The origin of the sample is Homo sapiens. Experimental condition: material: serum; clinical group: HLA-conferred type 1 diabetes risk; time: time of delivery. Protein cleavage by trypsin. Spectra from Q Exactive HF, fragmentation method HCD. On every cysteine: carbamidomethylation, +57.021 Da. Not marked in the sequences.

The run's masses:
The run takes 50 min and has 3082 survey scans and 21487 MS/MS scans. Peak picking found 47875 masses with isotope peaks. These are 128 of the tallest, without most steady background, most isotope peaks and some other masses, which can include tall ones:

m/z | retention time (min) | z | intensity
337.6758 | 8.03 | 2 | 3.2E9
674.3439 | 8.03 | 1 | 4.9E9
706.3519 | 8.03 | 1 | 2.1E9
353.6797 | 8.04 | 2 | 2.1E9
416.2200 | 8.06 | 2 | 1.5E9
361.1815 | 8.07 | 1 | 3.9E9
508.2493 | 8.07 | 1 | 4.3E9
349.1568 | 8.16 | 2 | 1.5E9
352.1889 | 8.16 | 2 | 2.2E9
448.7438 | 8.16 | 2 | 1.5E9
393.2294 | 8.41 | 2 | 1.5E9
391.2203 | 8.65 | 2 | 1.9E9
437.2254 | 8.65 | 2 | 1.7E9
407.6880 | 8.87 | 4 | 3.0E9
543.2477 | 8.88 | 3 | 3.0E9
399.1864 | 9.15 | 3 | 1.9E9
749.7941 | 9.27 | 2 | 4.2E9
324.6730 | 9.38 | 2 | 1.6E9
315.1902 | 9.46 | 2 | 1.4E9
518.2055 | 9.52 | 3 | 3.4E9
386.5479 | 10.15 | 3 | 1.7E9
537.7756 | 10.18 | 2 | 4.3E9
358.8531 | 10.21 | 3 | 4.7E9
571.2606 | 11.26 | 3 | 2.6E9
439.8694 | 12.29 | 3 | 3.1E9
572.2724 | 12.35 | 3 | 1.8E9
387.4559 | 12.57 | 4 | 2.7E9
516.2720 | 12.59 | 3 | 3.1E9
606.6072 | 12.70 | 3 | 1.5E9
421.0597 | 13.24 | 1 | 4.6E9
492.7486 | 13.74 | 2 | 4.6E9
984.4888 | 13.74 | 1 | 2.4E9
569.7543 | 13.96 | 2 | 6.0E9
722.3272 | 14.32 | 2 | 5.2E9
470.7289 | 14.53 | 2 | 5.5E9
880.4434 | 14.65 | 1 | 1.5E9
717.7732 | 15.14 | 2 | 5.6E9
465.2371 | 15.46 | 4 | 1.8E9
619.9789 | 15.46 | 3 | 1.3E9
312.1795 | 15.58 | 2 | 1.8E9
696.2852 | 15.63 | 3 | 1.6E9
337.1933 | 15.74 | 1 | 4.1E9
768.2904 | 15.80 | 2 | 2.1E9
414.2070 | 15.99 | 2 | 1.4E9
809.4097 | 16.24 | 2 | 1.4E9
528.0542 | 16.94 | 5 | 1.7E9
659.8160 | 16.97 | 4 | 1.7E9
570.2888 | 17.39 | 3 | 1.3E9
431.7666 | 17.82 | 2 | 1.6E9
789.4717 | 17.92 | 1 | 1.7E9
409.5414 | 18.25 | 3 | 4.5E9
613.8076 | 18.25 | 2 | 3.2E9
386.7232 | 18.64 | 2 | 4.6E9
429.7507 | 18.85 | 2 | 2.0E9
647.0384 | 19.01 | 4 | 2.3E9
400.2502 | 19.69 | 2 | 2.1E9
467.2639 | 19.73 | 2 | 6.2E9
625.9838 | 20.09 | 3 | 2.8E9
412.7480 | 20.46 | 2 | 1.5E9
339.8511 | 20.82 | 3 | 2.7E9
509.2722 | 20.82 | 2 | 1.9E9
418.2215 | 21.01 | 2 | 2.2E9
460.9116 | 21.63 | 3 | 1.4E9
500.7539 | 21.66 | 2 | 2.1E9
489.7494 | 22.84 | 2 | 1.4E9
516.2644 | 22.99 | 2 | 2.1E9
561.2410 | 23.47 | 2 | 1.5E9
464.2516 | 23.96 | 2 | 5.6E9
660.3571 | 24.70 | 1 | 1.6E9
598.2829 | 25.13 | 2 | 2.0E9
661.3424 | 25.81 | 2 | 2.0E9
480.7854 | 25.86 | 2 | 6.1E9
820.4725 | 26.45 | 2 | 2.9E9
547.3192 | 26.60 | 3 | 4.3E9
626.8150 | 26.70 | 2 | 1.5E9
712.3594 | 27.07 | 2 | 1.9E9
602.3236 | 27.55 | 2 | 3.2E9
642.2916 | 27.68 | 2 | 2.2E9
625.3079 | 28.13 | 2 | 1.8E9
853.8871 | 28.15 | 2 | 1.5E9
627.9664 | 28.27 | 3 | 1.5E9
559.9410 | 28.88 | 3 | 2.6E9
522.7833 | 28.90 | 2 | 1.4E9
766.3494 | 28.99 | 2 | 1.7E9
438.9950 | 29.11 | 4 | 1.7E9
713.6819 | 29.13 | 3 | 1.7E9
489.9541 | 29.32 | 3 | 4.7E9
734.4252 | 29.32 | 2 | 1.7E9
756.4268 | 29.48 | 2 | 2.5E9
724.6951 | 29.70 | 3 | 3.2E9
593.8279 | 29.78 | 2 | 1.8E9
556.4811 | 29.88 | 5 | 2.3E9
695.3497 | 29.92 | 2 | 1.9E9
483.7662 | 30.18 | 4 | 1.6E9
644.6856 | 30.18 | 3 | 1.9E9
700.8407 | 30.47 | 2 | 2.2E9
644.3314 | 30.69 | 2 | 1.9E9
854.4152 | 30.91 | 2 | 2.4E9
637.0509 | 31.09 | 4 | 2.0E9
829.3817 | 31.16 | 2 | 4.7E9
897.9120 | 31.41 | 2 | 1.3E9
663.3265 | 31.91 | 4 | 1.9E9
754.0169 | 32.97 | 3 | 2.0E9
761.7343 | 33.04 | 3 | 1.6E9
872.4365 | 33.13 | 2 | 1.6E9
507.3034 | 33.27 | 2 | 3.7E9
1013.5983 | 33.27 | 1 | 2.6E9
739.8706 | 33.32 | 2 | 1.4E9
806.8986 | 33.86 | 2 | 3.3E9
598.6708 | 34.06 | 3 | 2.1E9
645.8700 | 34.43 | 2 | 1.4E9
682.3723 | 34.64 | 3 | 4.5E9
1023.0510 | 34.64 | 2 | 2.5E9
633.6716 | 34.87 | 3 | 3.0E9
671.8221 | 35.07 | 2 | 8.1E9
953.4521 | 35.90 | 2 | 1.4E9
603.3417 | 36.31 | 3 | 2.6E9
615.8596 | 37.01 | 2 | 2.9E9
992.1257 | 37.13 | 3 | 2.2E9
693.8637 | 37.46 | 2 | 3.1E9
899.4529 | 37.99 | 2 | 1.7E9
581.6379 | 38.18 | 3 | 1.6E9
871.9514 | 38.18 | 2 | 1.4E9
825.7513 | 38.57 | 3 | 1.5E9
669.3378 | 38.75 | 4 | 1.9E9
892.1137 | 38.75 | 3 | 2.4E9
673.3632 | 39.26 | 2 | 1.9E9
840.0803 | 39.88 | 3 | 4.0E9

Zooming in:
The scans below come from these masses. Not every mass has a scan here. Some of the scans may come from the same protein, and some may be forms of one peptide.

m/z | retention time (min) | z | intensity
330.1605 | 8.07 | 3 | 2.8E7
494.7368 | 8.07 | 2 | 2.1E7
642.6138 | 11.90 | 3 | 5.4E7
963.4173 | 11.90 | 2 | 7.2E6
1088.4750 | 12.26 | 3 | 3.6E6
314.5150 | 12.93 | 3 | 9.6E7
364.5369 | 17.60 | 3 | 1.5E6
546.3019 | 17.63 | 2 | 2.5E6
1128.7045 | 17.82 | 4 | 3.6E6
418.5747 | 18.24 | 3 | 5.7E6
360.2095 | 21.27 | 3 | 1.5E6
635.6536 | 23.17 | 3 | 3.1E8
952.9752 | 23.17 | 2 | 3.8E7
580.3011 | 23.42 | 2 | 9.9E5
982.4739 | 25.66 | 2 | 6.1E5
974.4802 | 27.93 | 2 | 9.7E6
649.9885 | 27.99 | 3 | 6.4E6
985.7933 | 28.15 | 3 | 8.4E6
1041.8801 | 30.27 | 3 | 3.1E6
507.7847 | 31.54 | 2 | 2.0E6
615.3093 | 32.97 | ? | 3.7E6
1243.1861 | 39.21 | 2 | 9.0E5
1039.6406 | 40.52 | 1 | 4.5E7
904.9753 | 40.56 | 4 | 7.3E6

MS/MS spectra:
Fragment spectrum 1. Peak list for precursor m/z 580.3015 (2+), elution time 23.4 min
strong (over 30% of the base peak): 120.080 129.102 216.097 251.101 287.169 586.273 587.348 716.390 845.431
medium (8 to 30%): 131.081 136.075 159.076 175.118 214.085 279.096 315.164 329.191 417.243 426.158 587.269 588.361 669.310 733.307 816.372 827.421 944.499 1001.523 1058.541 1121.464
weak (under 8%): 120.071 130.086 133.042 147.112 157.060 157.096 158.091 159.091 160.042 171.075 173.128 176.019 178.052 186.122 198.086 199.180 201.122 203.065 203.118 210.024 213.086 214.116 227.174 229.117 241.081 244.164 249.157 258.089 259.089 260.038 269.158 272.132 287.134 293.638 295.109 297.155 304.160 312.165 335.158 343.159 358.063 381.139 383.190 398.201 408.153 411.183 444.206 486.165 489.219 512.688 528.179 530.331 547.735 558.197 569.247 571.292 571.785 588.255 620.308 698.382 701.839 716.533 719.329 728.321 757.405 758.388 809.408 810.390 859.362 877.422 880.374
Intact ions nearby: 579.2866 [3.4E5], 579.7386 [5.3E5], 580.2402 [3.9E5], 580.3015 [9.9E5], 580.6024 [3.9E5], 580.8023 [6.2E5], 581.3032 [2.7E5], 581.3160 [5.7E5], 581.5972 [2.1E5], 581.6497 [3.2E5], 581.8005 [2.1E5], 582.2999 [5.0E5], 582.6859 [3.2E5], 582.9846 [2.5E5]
Call: TGGVEEGLLER (99%)
Peak labels: 845.431 [y7] | 216.097 [b3] | 716.390 [y6] | 587.348 [y5] | 287.169 [a4] | 129.102 [internal GV-CO] | 175.118 [y1] | 1001.523 [y9] | 159.076 [b2] | 827.421 [y7-H2O] | 944.499 [y8] | 417.243 [y3] | 1058.541 [y10] | 315.164 [b4] | 131.081 [a2] | 304.160 [y2] | 530.331 [y4] | 199.180 [internal LL-CO] | 157.096 [internal GV] | 698.382 [y6-H2O] | 198.086 [b3-H2O] | 201.122 [internal VE-CO] | 214.116 [internal GGV] | 227.174 [internal LL] | 229.117 [internal VE] | 444.206 [b5] | 241.081 [internal EE-H2O] | 571.292 [parent-H2O^2+] | 158.091 [y1-NH3] | 287.134 [y2-NH3] | 571.785 [parent-NH3^2+] | 259.089 [internal EE] | 297.155 [b4-H2O] | 343.159 [internal GGVE]

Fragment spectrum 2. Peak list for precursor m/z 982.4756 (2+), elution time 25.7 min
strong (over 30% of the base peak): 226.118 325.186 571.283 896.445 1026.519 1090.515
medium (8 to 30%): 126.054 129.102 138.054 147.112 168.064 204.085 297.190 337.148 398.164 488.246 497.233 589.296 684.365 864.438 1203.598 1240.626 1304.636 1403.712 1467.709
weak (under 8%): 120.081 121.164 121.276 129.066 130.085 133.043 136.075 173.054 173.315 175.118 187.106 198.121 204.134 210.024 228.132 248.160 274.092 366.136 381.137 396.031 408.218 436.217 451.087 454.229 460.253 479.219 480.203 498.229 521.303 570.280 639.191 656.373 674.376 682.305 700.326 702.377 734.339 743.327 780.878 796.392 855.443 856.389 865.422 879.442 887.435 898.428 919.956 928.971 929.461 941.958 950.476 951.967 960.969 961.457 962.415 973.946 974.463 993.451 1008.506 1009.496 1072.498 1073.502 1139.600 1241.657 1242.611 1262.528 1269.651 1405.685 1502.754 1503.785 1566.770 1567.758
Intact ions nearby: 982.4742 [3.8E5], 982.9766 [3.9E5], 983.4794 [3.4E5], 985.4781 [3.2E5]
Call: (+43.01)-EPQVYTLPPSREEM(+15.99)TK (80%)
Peak labels: 1090.515 [y9] | 1026.519 [y9-CH4SO] | 325.186 [internal PQV] | 896.445 [y15^2+] | 1467.709 [y12] | 497.233 [b4] | 1403.712 [y12-CH4SO] | 1304.636 [y11] | 488.246 [internal PQVY] | 129.102 [y1-H2O] | 1203.598 [y10] | 589.296 [internal PQVYT] | 398.164 [b3] | 147.112 [y1] | 381.137 [b3-NH3] | 1139.600 [y10-CH4SO] | 702.377 [internal PQVYTL] | 993.451 [y8] | 1073.502 [y9-H2O isotope] | 136.075 [immonium Y] | 1072.498 [y9-H2O] | 480.203 [b4-NH3] | 130.085 [y1-NH3] | 887.435 [y15-H2O^2+] | 1566.770 [y13] | 248.160 [y2] | 743.327 [b6-H2O] | 973.946 [parent-NH3^2+] | 929.461 [y8-CH4SO] | 173.054 [b1] | 950.476 [parent-CH4SO^2+] | 479.219 [b4-H2O]

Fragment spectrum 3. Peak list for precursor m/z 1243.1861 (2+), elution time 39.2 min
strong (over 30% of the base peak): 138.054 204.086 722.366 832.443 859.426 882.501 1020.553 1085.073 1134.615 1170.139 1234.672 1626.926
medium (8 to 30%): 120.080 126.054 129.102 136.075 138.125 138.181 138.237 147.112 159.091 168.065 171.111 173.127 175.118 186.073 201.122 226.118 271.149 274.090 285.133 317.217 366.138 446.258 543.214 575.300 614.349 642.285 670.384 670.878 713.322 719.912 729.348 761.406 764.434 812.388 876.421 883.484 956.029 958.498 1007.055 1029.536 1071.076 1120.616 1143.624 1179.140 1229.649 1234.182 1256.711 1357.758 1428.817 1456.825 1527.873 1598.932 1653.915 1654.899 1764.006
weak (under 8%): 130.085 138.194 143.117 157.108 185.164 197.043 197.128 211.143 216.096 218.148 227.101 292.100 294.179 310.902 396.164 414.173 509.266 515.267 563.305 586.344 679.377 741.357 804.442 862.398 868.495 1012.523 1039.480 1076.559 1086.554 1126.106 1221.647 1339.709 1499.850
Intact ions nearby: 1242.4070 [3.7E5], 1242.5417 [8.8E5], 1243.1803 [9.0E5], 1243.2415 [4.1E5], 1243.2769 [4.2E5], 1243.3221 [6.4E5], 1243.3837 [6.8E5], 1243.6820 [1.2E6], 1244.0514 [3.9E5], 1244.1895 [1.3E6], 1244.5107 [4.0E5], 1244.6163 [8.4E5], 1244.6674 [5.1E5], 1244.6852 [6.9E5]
Call: RNPFVFAPTLLTVAVHFEEVAK (99%)
Peak labels: 1085.073 [b19^2+] | 1626.926 [b15] | 1134.615 [b20^2+] | 1020.553 [b18^2+] | 859.426 [y7] | 832.443 [b7] | 1170.139 [b21^2+] | 882.501 [b16^2+] | 722.366 [y6] | 1234.672 [parent-NH3^2+] | 120.080 [immonium F] | 1598.932 [a15] | 956.029 [b17^2+] | 719.912 [b13-H2O^2+] | 575.300 [y5] | 1527.873 [b14] | 1456.825 [b13] | 129.102 [y1-H2O] | 1234.182 [parent-H2O^2+] | 543.214 [internal HFEE] | 271.149 [b2] | 1029.536 [y9] | 1256.711 [b11] | 1764.006 [b16] | 761.406 [b6] | 670.384 [b12-H2O^2+] | 446.258 [y4] | 147.112 [y1] | 201.122 [y2-NH3] | 1143.624 [b10] | 764.434 [b14^2+] | 958.498 [y8] | 285.133 [internal HF] | 1653.915 [y15] | 670.878 [b12-NH3^2+] | 1229.649 [y11] | 1357.758 [b12] | 317.217 [y3] | 171.111 [internal VA] | 1012.523 [b9-H2O] | 218.148 [y2] | 679.377 [b12^2+] | 414.173 [internal HFE] | 1076.559 [b19-NH3^2+] | 143.117 [internal VA-CO] | 396.164 [internal HFE-H2O] | 515.267 [b4] | 1126.106 [b20-NH3^2+] | 130.085 [y1-NH3]

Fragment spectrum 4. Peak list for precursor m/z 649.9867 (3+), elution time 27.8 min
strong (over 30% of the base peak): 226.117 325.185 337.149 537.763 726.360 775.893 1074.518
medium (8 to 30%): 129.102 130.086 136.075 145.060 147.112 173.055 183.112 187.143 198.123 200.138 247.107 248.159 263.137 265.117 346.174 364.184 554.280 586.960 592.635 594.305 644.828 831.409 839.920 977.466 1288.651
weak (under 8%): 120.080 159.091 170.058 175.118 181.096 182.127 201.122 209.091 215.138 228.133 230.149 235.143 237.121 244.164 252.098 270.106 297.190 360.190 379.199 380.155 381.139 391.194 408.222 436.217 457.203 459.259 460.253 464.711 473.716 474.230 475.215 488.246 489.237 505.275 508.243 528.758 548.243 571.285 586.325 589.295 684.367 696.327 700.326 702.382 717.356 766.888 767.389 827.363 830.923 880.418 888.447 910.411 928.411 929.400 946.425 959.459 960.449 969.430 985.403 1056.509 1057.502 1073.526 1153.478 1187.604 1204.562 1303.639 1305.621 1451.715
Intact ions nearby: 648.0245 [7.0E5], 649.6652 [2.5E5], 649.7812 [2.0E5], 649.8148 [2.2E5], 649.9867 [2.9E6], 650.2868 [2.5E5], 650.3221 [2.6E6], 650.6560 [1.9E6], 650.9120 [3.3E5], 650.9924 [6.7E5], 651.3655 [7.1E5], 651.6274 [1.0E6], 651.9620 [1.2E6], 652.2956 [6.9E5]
Call: (+43.01)-EPQVYTLPPSREEMTK (85%)
Peak labels: 537.763 [y9^2+] | 1074.518 [y9] | 226.117 [internal PQ] | 726.360 [y12^2+] | 775.893 [y13^2+] | 325.185 [internal PQV] | 592.635 [y15^3+] | 977.466 [y8] | 364.184 [internal VYT] | 147.112 [y1] | 198.123 [internal PQ-CO] | 136.075 [immonium Y] | 594.305 [y10^2+] | 644.828 [y11^2+] | 247.107 [internal YT-H2O] | 129.102 [y1-H2O] | 248.159 [y2] | 346.174 [internal VYT-H2O] | 839.920 [y14^2+] | 200.138 [internal QV-CO] | 831.409 [y14-NH3^2+] | 187.143 [internal TL-CO] | 130.086 [y1-NH3] | 265.117 [internal YT] | 263.137 [internal VY] | 1288.651 [y11] | 173.055 [b1] | 145.060 [a1] | 1187.604 [y10] | 235.143 [internal VY-CO] | 528.758 [y9-H2O^2+] | 489.237 [y8^2+] | 1057.502 [y9-NH3] | 1056.509 [y9-H2O] | 488.246 [internal PQVY] | 381.139 [b3-NH3] | 696.327 [internal PPSREE] | 228.133 [internal QV] | 237.121 [internal YT-CO] | 888.447 [y15^2+] | 379.199 [y3] | 1451.715 [y12] | 589.295 [internal PQVYT] | 215.138 [internal TL] | 181.096 [y3-H2O^2+] | 702.382 [internal PQVYTL] | 717.356 [y12-H2O^2+] | 880.418 [y7] | 270.106 [b2] | 230.149 [y2-H2O] | 767.389 [y13-H2O^2+ isotope] | 252.098 [b2-H2O] | 508.243 [y4] | 959.459 [y8-H2O] | 766.888 [y13-H2O^2+] | 960.449 [y8-NH3] | 391.194 [internal QVY] | 830.923 [y14-H2O^2+] | 380.155 [b3-H2O]

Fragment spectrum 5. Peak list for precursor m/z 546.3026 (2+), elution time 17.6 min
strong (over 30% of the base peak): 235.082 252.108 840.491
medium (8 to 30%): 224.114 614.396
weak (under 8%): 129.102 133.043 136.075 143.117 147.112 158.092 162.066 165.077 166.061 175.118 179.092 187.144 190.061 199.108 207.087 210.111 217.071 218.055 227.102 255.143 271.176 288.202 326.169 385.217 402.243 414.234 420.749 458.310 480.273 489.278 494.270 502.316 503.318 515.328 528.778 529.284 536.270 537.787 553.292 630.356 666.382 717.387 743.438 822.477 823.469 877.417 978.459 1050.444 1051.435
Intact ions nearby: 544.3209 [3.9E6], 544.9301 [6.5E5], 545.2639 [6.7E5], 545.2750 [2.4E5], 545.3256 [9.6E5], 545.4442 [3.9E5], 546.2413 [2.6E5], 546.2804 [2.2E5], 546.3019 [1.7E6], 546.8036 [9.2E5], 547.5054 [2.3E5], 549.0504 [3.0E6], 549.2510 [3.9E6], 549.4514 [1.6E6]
Call: NHPEVLNIR (99%)
Peak labels: 840.491 [y7] | 252.108 [b2] | 235.082 [b2-NH3] | 224.114 [a2] | 614.396 [y5] | 175.118 [y1] | 420.749 [y7^2+] | 743.438 [y6] | 537.787 [parent-NH3^2+] | 227.102 [internal PE] | 480.273 [y8-H2O^2+] | 515.328 [y4] | 489.278 [y8^2+] | 326.169 [internal PEV] | 823.469 [y7-NH3] | 199.108 [internal PE-CO] | 402.243 [y3] | 553.292 [internal PEVLN] | 158.092 [y1-NH3] | 822.477 [y7-H2O] | 271.176 [y2-NH3] | 385.217 [y3-NH3] | 666.382 [internal PEVLNI] | 288.202 [y2]

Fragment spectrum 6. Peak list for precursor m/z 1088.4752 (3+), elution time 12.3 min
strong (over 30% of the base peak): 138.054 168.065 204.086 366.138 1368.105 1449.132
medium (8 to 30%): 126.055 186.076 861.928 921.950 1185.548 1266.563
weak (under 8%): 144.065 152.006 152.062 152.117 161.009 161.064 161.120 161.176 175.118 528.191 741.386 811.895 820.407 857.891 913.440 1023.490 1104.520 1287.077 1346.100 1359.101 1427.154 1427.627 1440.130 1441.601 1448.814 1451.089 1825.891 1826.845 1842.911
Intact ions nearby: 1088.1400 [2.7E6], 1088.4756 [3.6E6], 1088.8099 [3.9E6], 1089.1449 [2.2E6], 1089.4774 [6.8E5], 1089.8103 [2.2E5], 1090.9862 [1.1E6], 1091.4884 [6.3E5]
Call: no peptide assigned

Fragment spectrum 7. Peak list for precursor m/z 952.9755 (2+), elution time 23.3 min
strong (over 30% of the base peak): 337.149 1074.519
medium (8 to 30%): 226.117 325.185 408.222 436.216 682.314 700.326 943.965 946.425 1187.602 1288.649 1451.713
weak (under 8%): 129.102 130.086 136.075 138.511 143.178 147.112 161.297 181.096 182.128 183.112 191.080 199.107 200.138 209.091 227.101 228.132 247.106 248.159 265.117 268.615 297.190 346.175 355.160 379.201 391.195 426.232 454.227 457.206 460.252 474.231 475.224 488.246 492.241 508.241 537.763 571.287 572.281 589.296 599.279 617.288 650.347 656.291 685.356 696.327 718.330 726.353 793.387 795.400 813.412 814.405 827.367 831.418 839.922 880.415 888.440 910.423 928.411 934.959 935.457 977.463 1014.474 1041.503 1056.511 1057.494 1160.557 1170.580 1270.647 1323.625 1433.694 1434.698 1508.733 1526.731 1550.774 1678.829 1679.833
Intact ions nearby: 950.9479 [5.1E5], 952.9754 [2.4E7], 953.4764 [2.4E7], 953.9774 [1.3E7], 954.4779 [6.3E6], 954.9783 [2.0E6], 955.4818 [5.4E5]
Relative to scan 4, the neutral mass is about 43.00 Da lighter. Recurring here: scan 4's y9, y9^2+, y10, y11, y12, y12^2+, y14^2+ and y15^2+. Moved by the same mass: that scan's b2 to 227.101.
Call: EPQVYTLPPSREEMTK (99%)
Peak labels: 1074.519 [y9] | 337.149 [b3-H2O] | 436.216 [b4-H2O] | 1451.713 [y12] | 1288.649 [y11] | 1187.602 [y10] | 943.965 [parent-H2O^2+] | 226.117 [internal PQ] | 325.185 [internal PQV] | 700.326 [b6-H2O] | 1057.494 [y9-NH3] | 1056.511 [y9-H2O] | 977.463 [y8] | 355.160 [b3] | 200.138 [internal QV-CO] | 454.227 [b4] | 599.279 [b5-H2O] | 1550.774 [y13] | 813.412 [b7-H2O] | 248.159 [y2] | 537.763 [y9^2+] | 617.288 [b5] | 488.246 [internal PQVY] | 228.132 [internal QV] | 831.418 [b7] | 147.112 [y1] | 888.440 [y15^2+] | 209.091 [b2-H2O] | 718.330 [b6] | 379.201 [y3] | 696.327 [internal PPSREE] | 589.296 [a5] | 199.107 [a2] | 880.415 [y7] | 426.232 [a4] | 129.102 [y1-H2O] | 391.195 [internal QVY] | 1679.833 [y14 isotope] | 1434.698 [y12-NH3] | 136.075 [immonium Y] | 265.117 [internal YT] | 1433.694 [y12-H2O] | 1678.829 [y14] | 1270.647 [y11-H2O] | 1526.731 [b13] | 130.086 [y1-NH3] | 508.241 [y4] | 1170.580 [y10-NH3] | 726.353 [y12^2+] | 1508.733 [b13-H2O] | 492.241 [internal QVYT] | 839.922 [y14^2+] | 227.101 [b2] | 247.106 [internal YT-H2O] | 793.387 [y6]

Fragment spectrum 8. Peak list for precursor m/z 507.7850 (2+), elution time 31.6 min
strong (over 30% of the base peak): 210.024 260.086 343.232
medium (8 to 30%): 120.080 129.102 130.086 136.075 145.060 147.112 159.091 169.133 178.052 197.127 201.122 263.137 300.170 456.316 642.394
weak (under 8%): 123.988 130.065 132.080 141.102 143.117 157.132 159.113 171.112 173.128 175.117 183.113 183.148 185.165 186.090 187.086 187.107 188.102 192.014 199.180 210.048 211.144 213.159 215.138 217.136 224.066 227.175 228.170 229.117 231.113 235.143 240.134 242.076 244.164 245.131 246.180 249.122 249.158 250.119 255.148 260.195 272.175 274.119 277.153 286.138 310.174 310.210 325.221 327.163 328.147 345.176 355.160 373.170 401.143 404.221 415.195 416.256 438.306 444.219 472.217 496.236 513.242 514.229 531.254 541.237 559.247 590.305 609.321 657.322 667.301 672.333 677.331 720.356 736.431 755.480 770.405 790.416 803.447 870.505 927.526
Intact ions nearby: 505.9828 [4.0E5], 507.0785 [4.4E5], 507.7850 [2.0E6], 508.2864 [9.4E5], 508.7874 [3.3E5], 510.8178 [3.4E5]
Call: SGDLWIPVK (99%)
Peak labels: 343.232 [y3] | 260.086 [b3] | 147.112 [y1] | 145.060 [b2] | 642.394 [y5] | 456.316 [y4] | 159.091 [immonium W] | 169.133 [internal PV-CO] | 197.127 [internal PV] | 201.122 [internal DL-CO] | 300.170 [internal LW] | 129.102 [y1-H2O] | 130.086 [y1-NH3] | 755.480 [y6] | 246.180 [y2] | 559.247 [b5] | 272.175 [internal LW-CO] | 870.505 [y7] | 415.195 [internal DLW] | 345.176 [a4] | 373.170 [b4] | 927.526 [y8] | 531.254 [a5] | 211.144 [internal IP] | 325.221 [y3-H2O] | 242.076 [b3-H2O] | 541.237 [b5-H2O] | 229.117 [internal DL] | 472.217 [internal GDLW] | 672.333 [b6] | 355.160 [b4-H2O] | 183.148 [internal IP-CO] | 310.210 [internal IPV] | 438.306 [y4-H2O] | 228.170 [y2-H2O] | 286.138 [internal GDL]

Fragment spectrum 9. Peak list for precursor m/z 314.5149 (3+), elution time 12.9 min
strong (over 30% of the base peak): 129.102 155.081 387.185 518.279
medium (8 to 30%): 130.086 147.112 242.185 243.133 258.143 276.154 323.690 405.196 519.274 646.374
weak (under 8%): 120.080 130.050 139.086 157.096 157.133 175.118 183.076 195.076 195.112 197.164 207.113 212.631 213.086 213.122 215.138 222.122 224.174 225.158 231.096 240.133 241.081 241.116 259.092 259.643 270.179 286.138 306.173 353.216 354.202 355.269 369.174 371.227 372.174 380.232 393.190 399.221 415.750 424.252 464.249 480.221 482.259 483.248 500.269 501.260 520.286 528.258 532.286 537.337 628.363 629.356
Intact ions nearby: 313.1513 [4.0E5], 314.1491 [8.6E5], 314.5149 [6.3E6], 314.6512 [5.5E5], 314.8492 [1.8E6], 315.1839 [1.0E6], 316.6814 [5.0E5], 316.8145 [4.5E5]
Call: (-17.03)-QKLAELEK (80%) / (-17.03)-QKLALEEK (20%)
Peak labels (best match): 129.102 [y1-H2O] | 518.279 [y4] | 258.143 [y2-H2O] | 276.154 [y2] | 147.112 [y1] | 130.086 [y1-NH3] | 240.133 [b2] | 500.269 [y4-H2O] | 371.227 [y3-H2O] | 372.174 [internal ELE] | 212.631 [b4^2+] | 353.216 [b3] | 222.122 [b2-H2O] | 259.643 [y4^2+] | 415.750 [y7^2+] | 424.252 [b4]

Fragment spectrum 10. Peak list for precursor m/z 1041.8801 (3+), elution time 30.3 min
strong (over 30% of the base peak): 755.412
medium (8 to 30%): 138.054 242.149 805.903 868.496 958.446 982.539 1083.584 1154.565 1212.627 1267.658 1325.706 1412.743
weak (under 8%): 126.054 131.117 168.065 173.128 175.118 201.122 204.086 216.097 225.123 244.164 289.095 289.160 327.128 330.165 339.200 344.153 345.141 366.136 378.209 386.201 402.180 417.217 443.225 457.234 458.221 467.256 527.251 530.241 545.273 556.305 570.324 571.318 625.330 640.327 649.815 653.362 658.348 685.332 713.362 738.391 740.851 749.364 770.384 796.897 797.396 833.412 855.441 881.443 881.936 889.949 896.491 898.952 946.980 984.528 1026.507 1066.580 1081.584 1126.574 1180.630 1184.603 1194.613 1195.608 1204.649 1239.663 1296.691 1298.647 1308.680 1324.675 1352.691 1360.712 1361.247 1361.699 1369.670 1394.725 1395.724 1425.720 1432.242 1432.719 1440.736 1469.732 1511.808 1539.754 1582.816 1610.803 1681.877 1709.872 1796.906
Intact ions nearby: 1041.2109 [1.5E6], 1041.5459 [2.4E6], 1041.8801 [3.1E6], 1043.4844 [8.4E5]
Call: IQCQGGASRPVIGTNAVSIETNIPLQQGGR picked at isotope +2 (99%)
Peak labels: 755.412 [y7] | 1412.743 [y13] | 1083.584 [y10] | 1212.627 [y11] | 982.539 [y9] | 242.149 [b2] | 868.496 [y8] | 1325.706 [y12] | 805.903 [b16^2+] | 1267.658 [b12] | 958.446 [b9] | 1154.565 [b11] | 417.217 [y4] | 289.160 [y3] | 1511.808 [y14] | 738.391 [y7-NH3] | 1709.872 [b17] | 289.095 [internal QC] | 1440.736 [y28^2+] | 545.273 [y5] | 402.180 [b3] | 344.153 [internal GTNA] | 1195.608 [y11-NH3] | 797.396 [b16-NH3^2+] | 1395.724 [y13-NH3] | 1296.691 [y26^2+] | 1194.613 [y11-H2O] | 770.384 [b15^2+] | 201.122 [internal SI] | 889.949 [b18-H2O^2+] | 1610.803 [b16] | 378.209 [y7^2+] | 225.123 [b2-NH3] | 1126.574 [a11] | 173.128 [internal SI-CO] | 855.441 [b17^2+] | 1239.663 [y24^2+] | 1425.720 [b14] | 175.118 [y1] | 1324.675 [b13] | 216.097 [internal TN] | 1360.712 [y27^2+] | 1681.877 [a17] | 458.221 [internal IETN] | 1308.680 [y12-NH3] | 898.952 [b18^2+] | 796.897 [b16-H2O^2+] | 1539.754 [b15] | 625.330 [b12-H2O^2+] | 1394.725 [y13-H2O] | 339.200 [internal PLQ] | 530.241 [b4] | 327.128 [internal ETN-H2O] | 1796.906 [b18] | 345.141 [internal ETN] | 713.362 [b14^2+] | 467.256 [internal PLQQ] | 984.528 [y19^2+] | 386.201 [internal IGTN] | 330.165 [internal SIE] | 946.980 [b19-NH3^2+]

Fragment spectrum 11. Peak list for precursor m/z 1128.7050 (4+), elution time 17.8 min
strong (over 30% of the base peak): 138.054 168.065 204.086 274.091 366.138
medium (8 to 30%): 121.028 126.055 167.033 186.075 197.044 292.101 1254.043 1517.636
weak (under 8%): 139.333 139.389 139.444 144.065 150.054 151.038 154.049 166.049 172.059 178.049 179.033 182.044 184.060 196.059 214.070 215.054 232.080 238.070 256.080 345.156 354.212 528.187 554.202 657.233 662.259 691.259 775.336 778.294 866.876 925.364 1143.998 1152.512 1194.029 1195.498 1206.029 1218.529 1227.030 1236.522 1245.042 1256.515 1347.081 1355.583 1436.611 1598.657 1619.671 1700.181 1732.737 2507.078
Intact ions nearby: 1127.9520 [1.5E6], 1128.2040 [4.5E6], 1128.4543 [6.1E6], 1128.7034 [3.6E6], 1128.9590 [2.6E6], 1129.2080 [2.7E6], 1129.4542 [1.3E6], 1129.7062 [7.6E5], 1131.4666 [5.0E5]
Call: ICAMEGLPQKHNFSHCCSK, glycosylated (about 2206 Da of glycan, composition uncertain), taking the precursor as the M+2 isotope peak (90%)
Peak labels: 138.054 [ox HexNAc fragment] | 204.086 [ox HexNAc] | 168.065 [ox HexNAc-2H2O] | 274.091 [ox NeuAc-H2O] | 366.138 [ox HexHexNAc] | 1254.043 [Y1^2+] | 186.075 [ox HexNAc-H2O] | 292.101 [ox NeuAc] | 1517.636 [Y4^2+] | 1152.512 [Y0^2+] | 1436.611 [Y3^2+] | 144.065 [ox HexNAc fragment] | 1355.583 [Y2^2+] | 1598.657 [Y5^2+] | 528.187 [ox Hex2HexNAc] | 554.202 [y4] | 2507.078 [Y1] | 657.233 [ox HexHexNAcNeuAc] | 775.336 [b7] | 778.294 [y6] | 345.156 [b3] | 691.259 [y5] | 662.259 [b6] | 925.364 [y7] | 354.212 [internal PQK]

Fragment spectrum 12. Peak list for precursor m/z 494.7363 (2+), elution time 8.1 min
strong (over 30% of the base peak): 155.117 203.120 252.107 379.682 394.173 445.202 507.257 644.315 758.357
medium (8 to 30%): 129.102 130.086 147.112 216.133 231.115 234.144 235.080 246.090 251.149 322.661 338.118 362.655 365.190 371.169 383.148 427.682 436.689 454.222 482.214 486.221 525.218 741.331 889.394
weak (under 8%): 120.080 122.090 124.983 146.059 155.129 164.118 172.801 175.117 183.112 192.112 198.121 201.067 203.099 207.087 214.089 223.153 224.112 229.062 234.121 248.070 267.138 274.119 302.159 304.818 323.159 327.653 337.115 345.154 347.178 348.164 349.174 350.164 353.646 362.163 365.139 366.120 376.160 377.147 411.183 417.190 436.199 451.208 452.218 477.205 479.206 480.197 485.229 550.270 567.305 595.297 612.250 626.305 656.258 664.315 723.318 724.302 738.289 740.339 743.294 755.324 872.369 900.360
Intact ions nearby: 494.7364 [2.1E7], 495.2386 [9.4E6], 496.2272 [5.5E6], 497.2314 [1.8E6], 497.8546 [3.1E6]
Call: VMNHICSK (90%)
Peak labels: 203.120 [a2] | 758.357 [y6] | 394.173 [y3] | 507.257 [y4] | 644.315 [y5] | 445.202 [y7^2+] | 252.107 [internal NH] | 379.682 [y6^2+] | 889.394 [y7] | 129.102 [y1-H2O] | 234.144 [y2] | 436.689 [y7-NH3^2+] | 322.661 [y5^2+] | 365.190 [internal NHI] | 231.115 [b2] | 371.169 [y6-NH3^2+] | 383.148 [internal MNH] | 147.112 [y1] | 741.331 [y6-NH3] | 454.222 [a4] | 251.149 [internal HI] | 482.214 [b4] | 130.086 [y1-NH3] | 246.090 [internal MN] | 216.133 [y2-H2O] | 525.218 [internal NHIC] | 486.221 [parent-NH3^2+] | 223.153 [internal HI-CO] | 595.297 [b5] | 872.369 [y7-NH3] | 376.160 [y3-H2O] | 224.112 [internal NH-CO] | 740.339 [y6-H2O] | 567.305 [a5] | 755.324 [b6] | 436.199 [y7-H2O^2+] | 345.154 [b3] | 274.119 [internal IC] | 626.305 [y5-H2O] | 377.147 [y3-NH3] | 248.070 [internal CS]

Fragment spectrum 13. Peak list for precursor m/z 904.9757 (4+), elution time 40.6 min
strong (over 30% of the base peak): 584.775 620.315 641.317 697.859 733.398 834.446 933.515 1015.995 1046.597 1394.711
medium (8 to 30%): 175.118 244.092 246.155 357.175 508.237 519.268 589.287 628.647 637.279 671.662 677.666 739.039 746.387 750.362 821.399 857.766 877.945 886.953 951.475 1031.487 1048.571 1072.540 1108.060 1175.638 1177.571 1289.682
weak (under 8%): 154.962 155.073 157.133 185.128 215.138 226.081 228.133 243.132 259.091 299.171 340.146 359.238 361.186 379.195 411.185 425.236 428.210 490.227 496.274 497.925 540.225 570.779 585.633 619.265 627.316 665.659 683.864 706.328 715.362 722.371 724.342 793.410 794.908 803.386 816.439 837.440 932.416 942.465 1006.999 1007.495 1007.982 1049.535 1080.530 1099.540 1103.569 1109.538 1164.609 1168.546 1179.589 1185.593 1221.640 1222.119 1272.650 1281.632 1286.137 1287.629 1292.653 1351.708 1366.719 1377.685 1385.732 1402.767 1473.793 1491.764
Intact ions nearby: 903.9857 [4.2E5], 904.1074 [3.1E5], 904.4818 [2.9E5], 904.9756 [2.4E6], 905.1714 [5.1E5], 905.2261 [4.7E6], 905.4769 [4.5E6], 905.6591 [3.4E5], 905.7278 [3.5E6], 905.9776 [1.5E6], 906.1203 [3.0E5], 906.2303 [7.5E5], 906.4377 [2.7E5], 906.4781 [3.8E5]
Call: unknown

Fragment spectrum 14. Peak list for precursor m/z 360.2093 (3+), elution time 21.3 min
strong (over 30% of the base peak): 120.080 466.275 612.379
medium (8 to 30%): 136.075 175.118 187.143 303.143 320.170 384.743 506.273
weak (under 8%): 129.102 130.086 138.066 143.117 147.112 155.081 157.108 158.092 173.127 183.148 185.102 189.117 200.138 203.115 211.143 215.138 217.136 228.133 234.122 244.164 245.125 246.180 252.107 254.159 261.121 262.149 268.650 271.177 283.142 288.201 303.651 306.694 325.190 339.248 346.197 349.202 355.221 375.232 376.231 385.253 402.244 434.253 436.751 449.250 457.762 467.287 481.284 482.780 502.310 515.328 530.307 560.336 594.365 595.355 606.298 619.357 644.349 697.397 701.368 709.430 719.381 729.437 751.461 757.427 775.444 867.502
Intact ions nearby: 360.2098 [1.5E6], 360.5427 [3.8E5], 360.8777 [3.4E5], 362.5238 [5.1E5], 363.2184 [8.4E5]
Call: FYRPLNIR (99%)
Peak labels: 120.080 [immonium F] | 466.275 [y7^2+] | 612.379 [y5] | 136.075 [immonium Y] | 384.743 [y6^2+] | 175.118 [y1] | 320.170 [internal YR] | 402.244 [y3] | 457.762 [y7-NH3^2+] | 376.231 [y6-NH3^2+] | 306.694 [y5^2+] | 283.142 [a2] | 515.328 [y4] | 288.201 [y2] | 158.092 [y1-NH3] | 595.355 [y5-NH3] | 183.148 [internal PL-CO] | 200.138 [internal LN-CO] | 530.307 [internal YRPL] | 271.177 [y2-NH3] | 234.122 [b3^2+] | 211.143 [internal PL] | 254.159 [internal RP] | 157.108 [y1-H2O] | 751.461 [y6-NH3] | 481.284 [internal RPLN] | 228.133 [internal LN]

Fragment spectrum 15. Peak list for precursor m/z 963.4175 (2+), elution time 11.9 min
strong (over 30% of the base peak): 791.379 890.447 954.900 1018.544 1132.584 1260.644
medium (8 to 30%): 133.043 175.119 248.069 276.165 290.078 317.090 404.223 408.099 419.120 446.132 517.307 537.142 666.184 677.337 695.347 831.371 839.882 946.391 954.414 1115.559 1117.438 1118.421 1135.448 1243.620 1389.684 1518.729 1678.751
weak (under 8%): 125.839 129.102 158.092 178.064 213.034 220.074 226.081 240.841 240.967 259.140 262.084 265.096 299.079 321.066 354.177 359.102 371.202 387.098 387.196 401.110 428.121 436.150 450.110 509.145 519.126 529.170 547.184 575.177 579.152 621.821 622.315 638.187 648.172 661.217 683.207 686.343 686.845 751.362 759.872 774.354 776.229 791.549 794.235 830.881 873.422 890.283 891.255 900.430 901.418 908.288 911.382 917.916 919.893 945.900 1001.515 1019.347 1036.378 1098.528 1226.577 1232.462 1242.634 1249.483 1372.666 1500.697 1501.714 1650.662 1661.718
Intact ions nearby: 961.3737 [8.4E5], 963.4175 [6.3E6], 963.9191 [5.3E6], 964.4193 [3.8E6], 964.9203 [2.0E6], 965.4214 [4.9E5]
Call: SCCEEQNKVNCLQTR (99%)
Peak labels: 791.379 [y6] | 890.447 [y7] | 1132.584 [y9] | 954.900 [parent-NH3^2+] | 1018.544 [y8] | 1260.644 [y10] | 248.069 [b2] | 677.337 [y5] | 839.882 [y13^2+] | 404.223 [y3] | 1389.684 [y11] | 419.120 [internal CEE] | 276.165 [y2] | 408.099 [b3] | 1135.448 [b9] | 175.119 [y1] | 290.078 [internal CE] | 133.043 [immonium C(cam)] | 666.184 [b5] | 537.142 [b4] | 517.307 [y4] | 1243.620 [y10-NH3] | 1518.729 [y12] | 1118.421 [b9-NH3] | 1115.559 [y9-NH3] | 954.414 [parent-H2O^2+] | 1678.751 [y13] | 831.371 [y13-NH3^2+] | 1117.438 [b9-H2O] | 695.347 [y11^2+] | 919.893 [y14^2+] | 1372.666 [y11-NH3] | 774.354 [y6-NH3] | 759.872 [y12^2+] | 794.235 [b6] | 622.315 [y10-NH3^2+] | 891.255 [b7-NH3] | 648.172 [b5-H2O] | 873.422 [y7-NH3] | 220.074 [a2] | 1249.483 [b10] | 908.288 [b7] | 262.084 [internal CE-CO] | 686.845 [y11-H2O^2+ isotope] | 776.229 [b6-H2O] | 1242.634 [y10-H2O] | 387.196 [y3-NH3] | 321.066 [internal CC] | 1036.378 [b8] | 158.092 [y1-NH3] | 1661.718 [y13-NH3] | 401.110 [internal CEE-H2O] | 1501.714 [y12-NH3] | 450.110 [internal CCE] | 830.881 [y13-H2O^2+] | 1019.347 [b8-NH3] | 579.152 [internal CCEE] | 1232.462 [b10-NH3] | 686.343 [y11-H2O^2+] | 638.187 [a5] | 259.140 [y2-NH3] | 621.821 [y10-H2O^2+] | 911.382 [y14-NH3^2+] | 371.202 [internal QNK] | 509.145 [a4] | 519.126 [b4-H2O] | 1650.662 [b13] | 1001.515 [y8-NH3]

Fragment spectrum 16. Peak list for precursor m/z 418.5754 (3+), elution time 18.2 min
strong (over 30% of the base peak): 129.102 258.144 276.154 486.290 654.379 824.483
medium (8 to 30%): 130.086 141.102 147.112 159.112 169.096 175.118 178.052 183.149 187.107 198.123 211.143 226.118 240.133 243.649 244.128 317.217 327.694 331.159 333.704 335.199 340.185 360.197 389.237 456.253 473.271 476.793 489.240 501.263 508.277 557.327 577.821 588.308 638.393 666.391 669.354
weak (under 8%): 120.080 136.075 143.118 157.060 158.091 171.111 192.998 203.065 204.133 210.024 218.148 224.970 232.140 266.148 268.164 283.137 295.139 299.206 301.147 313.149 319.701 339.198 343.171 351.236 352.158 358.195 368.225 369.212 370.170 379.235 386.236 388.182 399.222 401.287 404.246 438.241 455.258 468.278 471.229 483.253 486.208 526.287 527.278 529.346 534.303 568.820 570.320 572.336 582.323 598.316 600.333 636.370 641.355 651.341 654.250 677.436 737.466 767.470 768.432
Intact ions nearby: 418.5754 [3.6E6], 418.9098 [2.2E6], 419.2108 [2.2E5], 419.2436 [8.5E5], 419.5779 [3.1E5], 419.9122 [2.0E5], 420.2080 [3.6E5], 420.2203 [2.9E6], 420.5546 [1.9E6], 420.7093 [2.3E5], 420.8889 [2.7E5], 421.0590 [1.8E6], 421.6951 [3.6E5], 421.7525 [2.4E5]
Call: VSN(+0.98)KGLPAPIEK (98%)
Peak labels: 486.290 [y4] | 654.379 [y6] | 129.102 [y1-H2O] | 824.483 [y8] | 258.144 [y2-H2O] | 276.154 [y2] | 340.185 [internal PIE] | 183.149 [internal LP-CO] | 244.128 [b5^2+] | 147.112 [y1] | 476.793 [y9^2+] | 159.112 [a2] | 211.143 [internal LP] | 557.327 [y5] | 331.159 [internal SN(+0.98)K] | 169.096 [b2-H2O] | 130.086 [y1-NH3] | 243.649 [y4^2+] | 389.237 [y3] | 327.694 [y6^2+] | 577.821 [y11^2+] | 508.277 [internal PAPIE] | 187.107 [b2] | 388.182 [internal SN(+0.98)KG] | 313.149 [internal SN(+0.98)K-H2O] | 379.235 [internal LPAP] | 600.333 [b6] | 143.118 [internal GL-CO] | 767.470 [y7] | 468.278 [y4-H2O] | 266.148 [internal PAP] | 582.323 [b6-H2O] | 572.336 [a6] | 534.303 [y10^2+] | 171.111 [internal GL] | 636.370 [y6-H2O] | 568.820 [y11-H2O^2+] | 301.147 [internal N(+0.98)KG] | 299.206 [internal KGL] | 203.065 [internal SN(+0.98)] | 268.164 [internal GLP] | 339.198 [internal GLPA]

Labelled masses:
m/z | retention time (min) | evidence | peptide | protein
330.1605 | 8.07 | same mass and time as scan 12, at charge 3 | VMNHICSK | AFM
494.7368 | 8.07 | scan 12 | VMNHICSK | AFM
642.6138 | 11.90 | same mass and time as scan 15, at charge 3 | SCCEEQNKVNCLQTR | AFM
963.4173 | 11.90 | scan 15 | SCCEEQNKVNCLQTR | AFM
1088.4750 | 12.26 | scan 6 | unassigned | -
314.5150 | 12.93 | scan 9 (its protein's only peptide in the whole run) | (-17.03)-QKLAELEK (uncertain) | CCDC150, if the peptide is right (rests on one peptide)
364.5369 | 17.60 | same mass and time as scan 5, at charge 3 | NHPEVLNIR | ADAM12
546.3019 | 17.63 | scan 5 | NHPEVLNIR | ADAM12
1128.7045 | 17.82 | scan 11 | ICAMEGLPQKHNFSHCCSK with an N-glycan of about 2206 Da, composition not settled, taking the precursor as the M+2 isotope peak | AFM
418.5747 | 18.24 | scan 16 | VSN(+0.98)KGLPAPIEK | IGHG2
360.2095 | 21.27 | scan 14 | FYRPLNIR | ADAM12
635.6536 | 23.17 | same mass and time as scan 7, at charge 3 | EPQVYTLPPSREEMTK | IGHG2 (or a close relative)
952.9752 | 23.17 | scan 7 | EPQVYTLPPSREEMTK | IGHG2 (or a close relative)
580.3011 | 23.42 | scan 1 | TGGVEEGLLER | Immunoglobulin delta heavy chain (P0DOX3) (or a close relative)
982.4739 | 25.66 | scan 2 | (+43.01)-EPQVYTLPPSREEM(+15.99)TK (uncertain) | IGHG2 (or a close relative), if the peptide is right
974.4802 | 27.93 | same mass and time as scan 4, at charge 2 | (+43.01)-EPQVYTLPPSREEMTK | IGHG2 (or a close relative)
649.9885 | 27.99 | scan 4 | (+43.01)-EPQVYTLPPSREEMTK | IGHG2 (or a close relative)
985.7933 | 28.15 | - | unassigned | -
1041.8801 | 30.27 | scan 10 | IQCQGGASRPVIGTNAVSIETNIPLQQGGR picked at isotope +2 | ADAM12
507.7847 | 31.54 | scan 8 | SGDLWIPVK | ADAM12
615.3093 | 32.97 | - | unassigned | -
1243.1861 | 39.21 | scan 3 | RNPFVFAPTLLTVAVHFEEVAK | AFM
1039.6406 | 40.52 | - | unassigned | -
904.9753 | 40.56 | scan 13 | unassigned | -

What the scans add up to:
- Scans 3, 11, 12 and 15: 4 peptides of Afamin (AFM, P43652). These scans cover residues 98-116, 169-205 and 284-291 of its 599 residues.
- Scans 4, 7 and 16: 2 peptides of Immunoglobulin heavy constant gamma 2 (IGHG2, P01859). These scans cover residues 202-213 and 224-239 of its 395 residues. 1 of the peptides could also come from a close relative. Scan 2 may belong here too.
- Scans 5, 8, 10 and 14: 4 peptides of Disintegrin and metalloproteinase domain-containing protein 12 (ADAM12, O43184). These scans cover residues 49-57, 63-71, 251-258 and 583-612 of its 909 residues.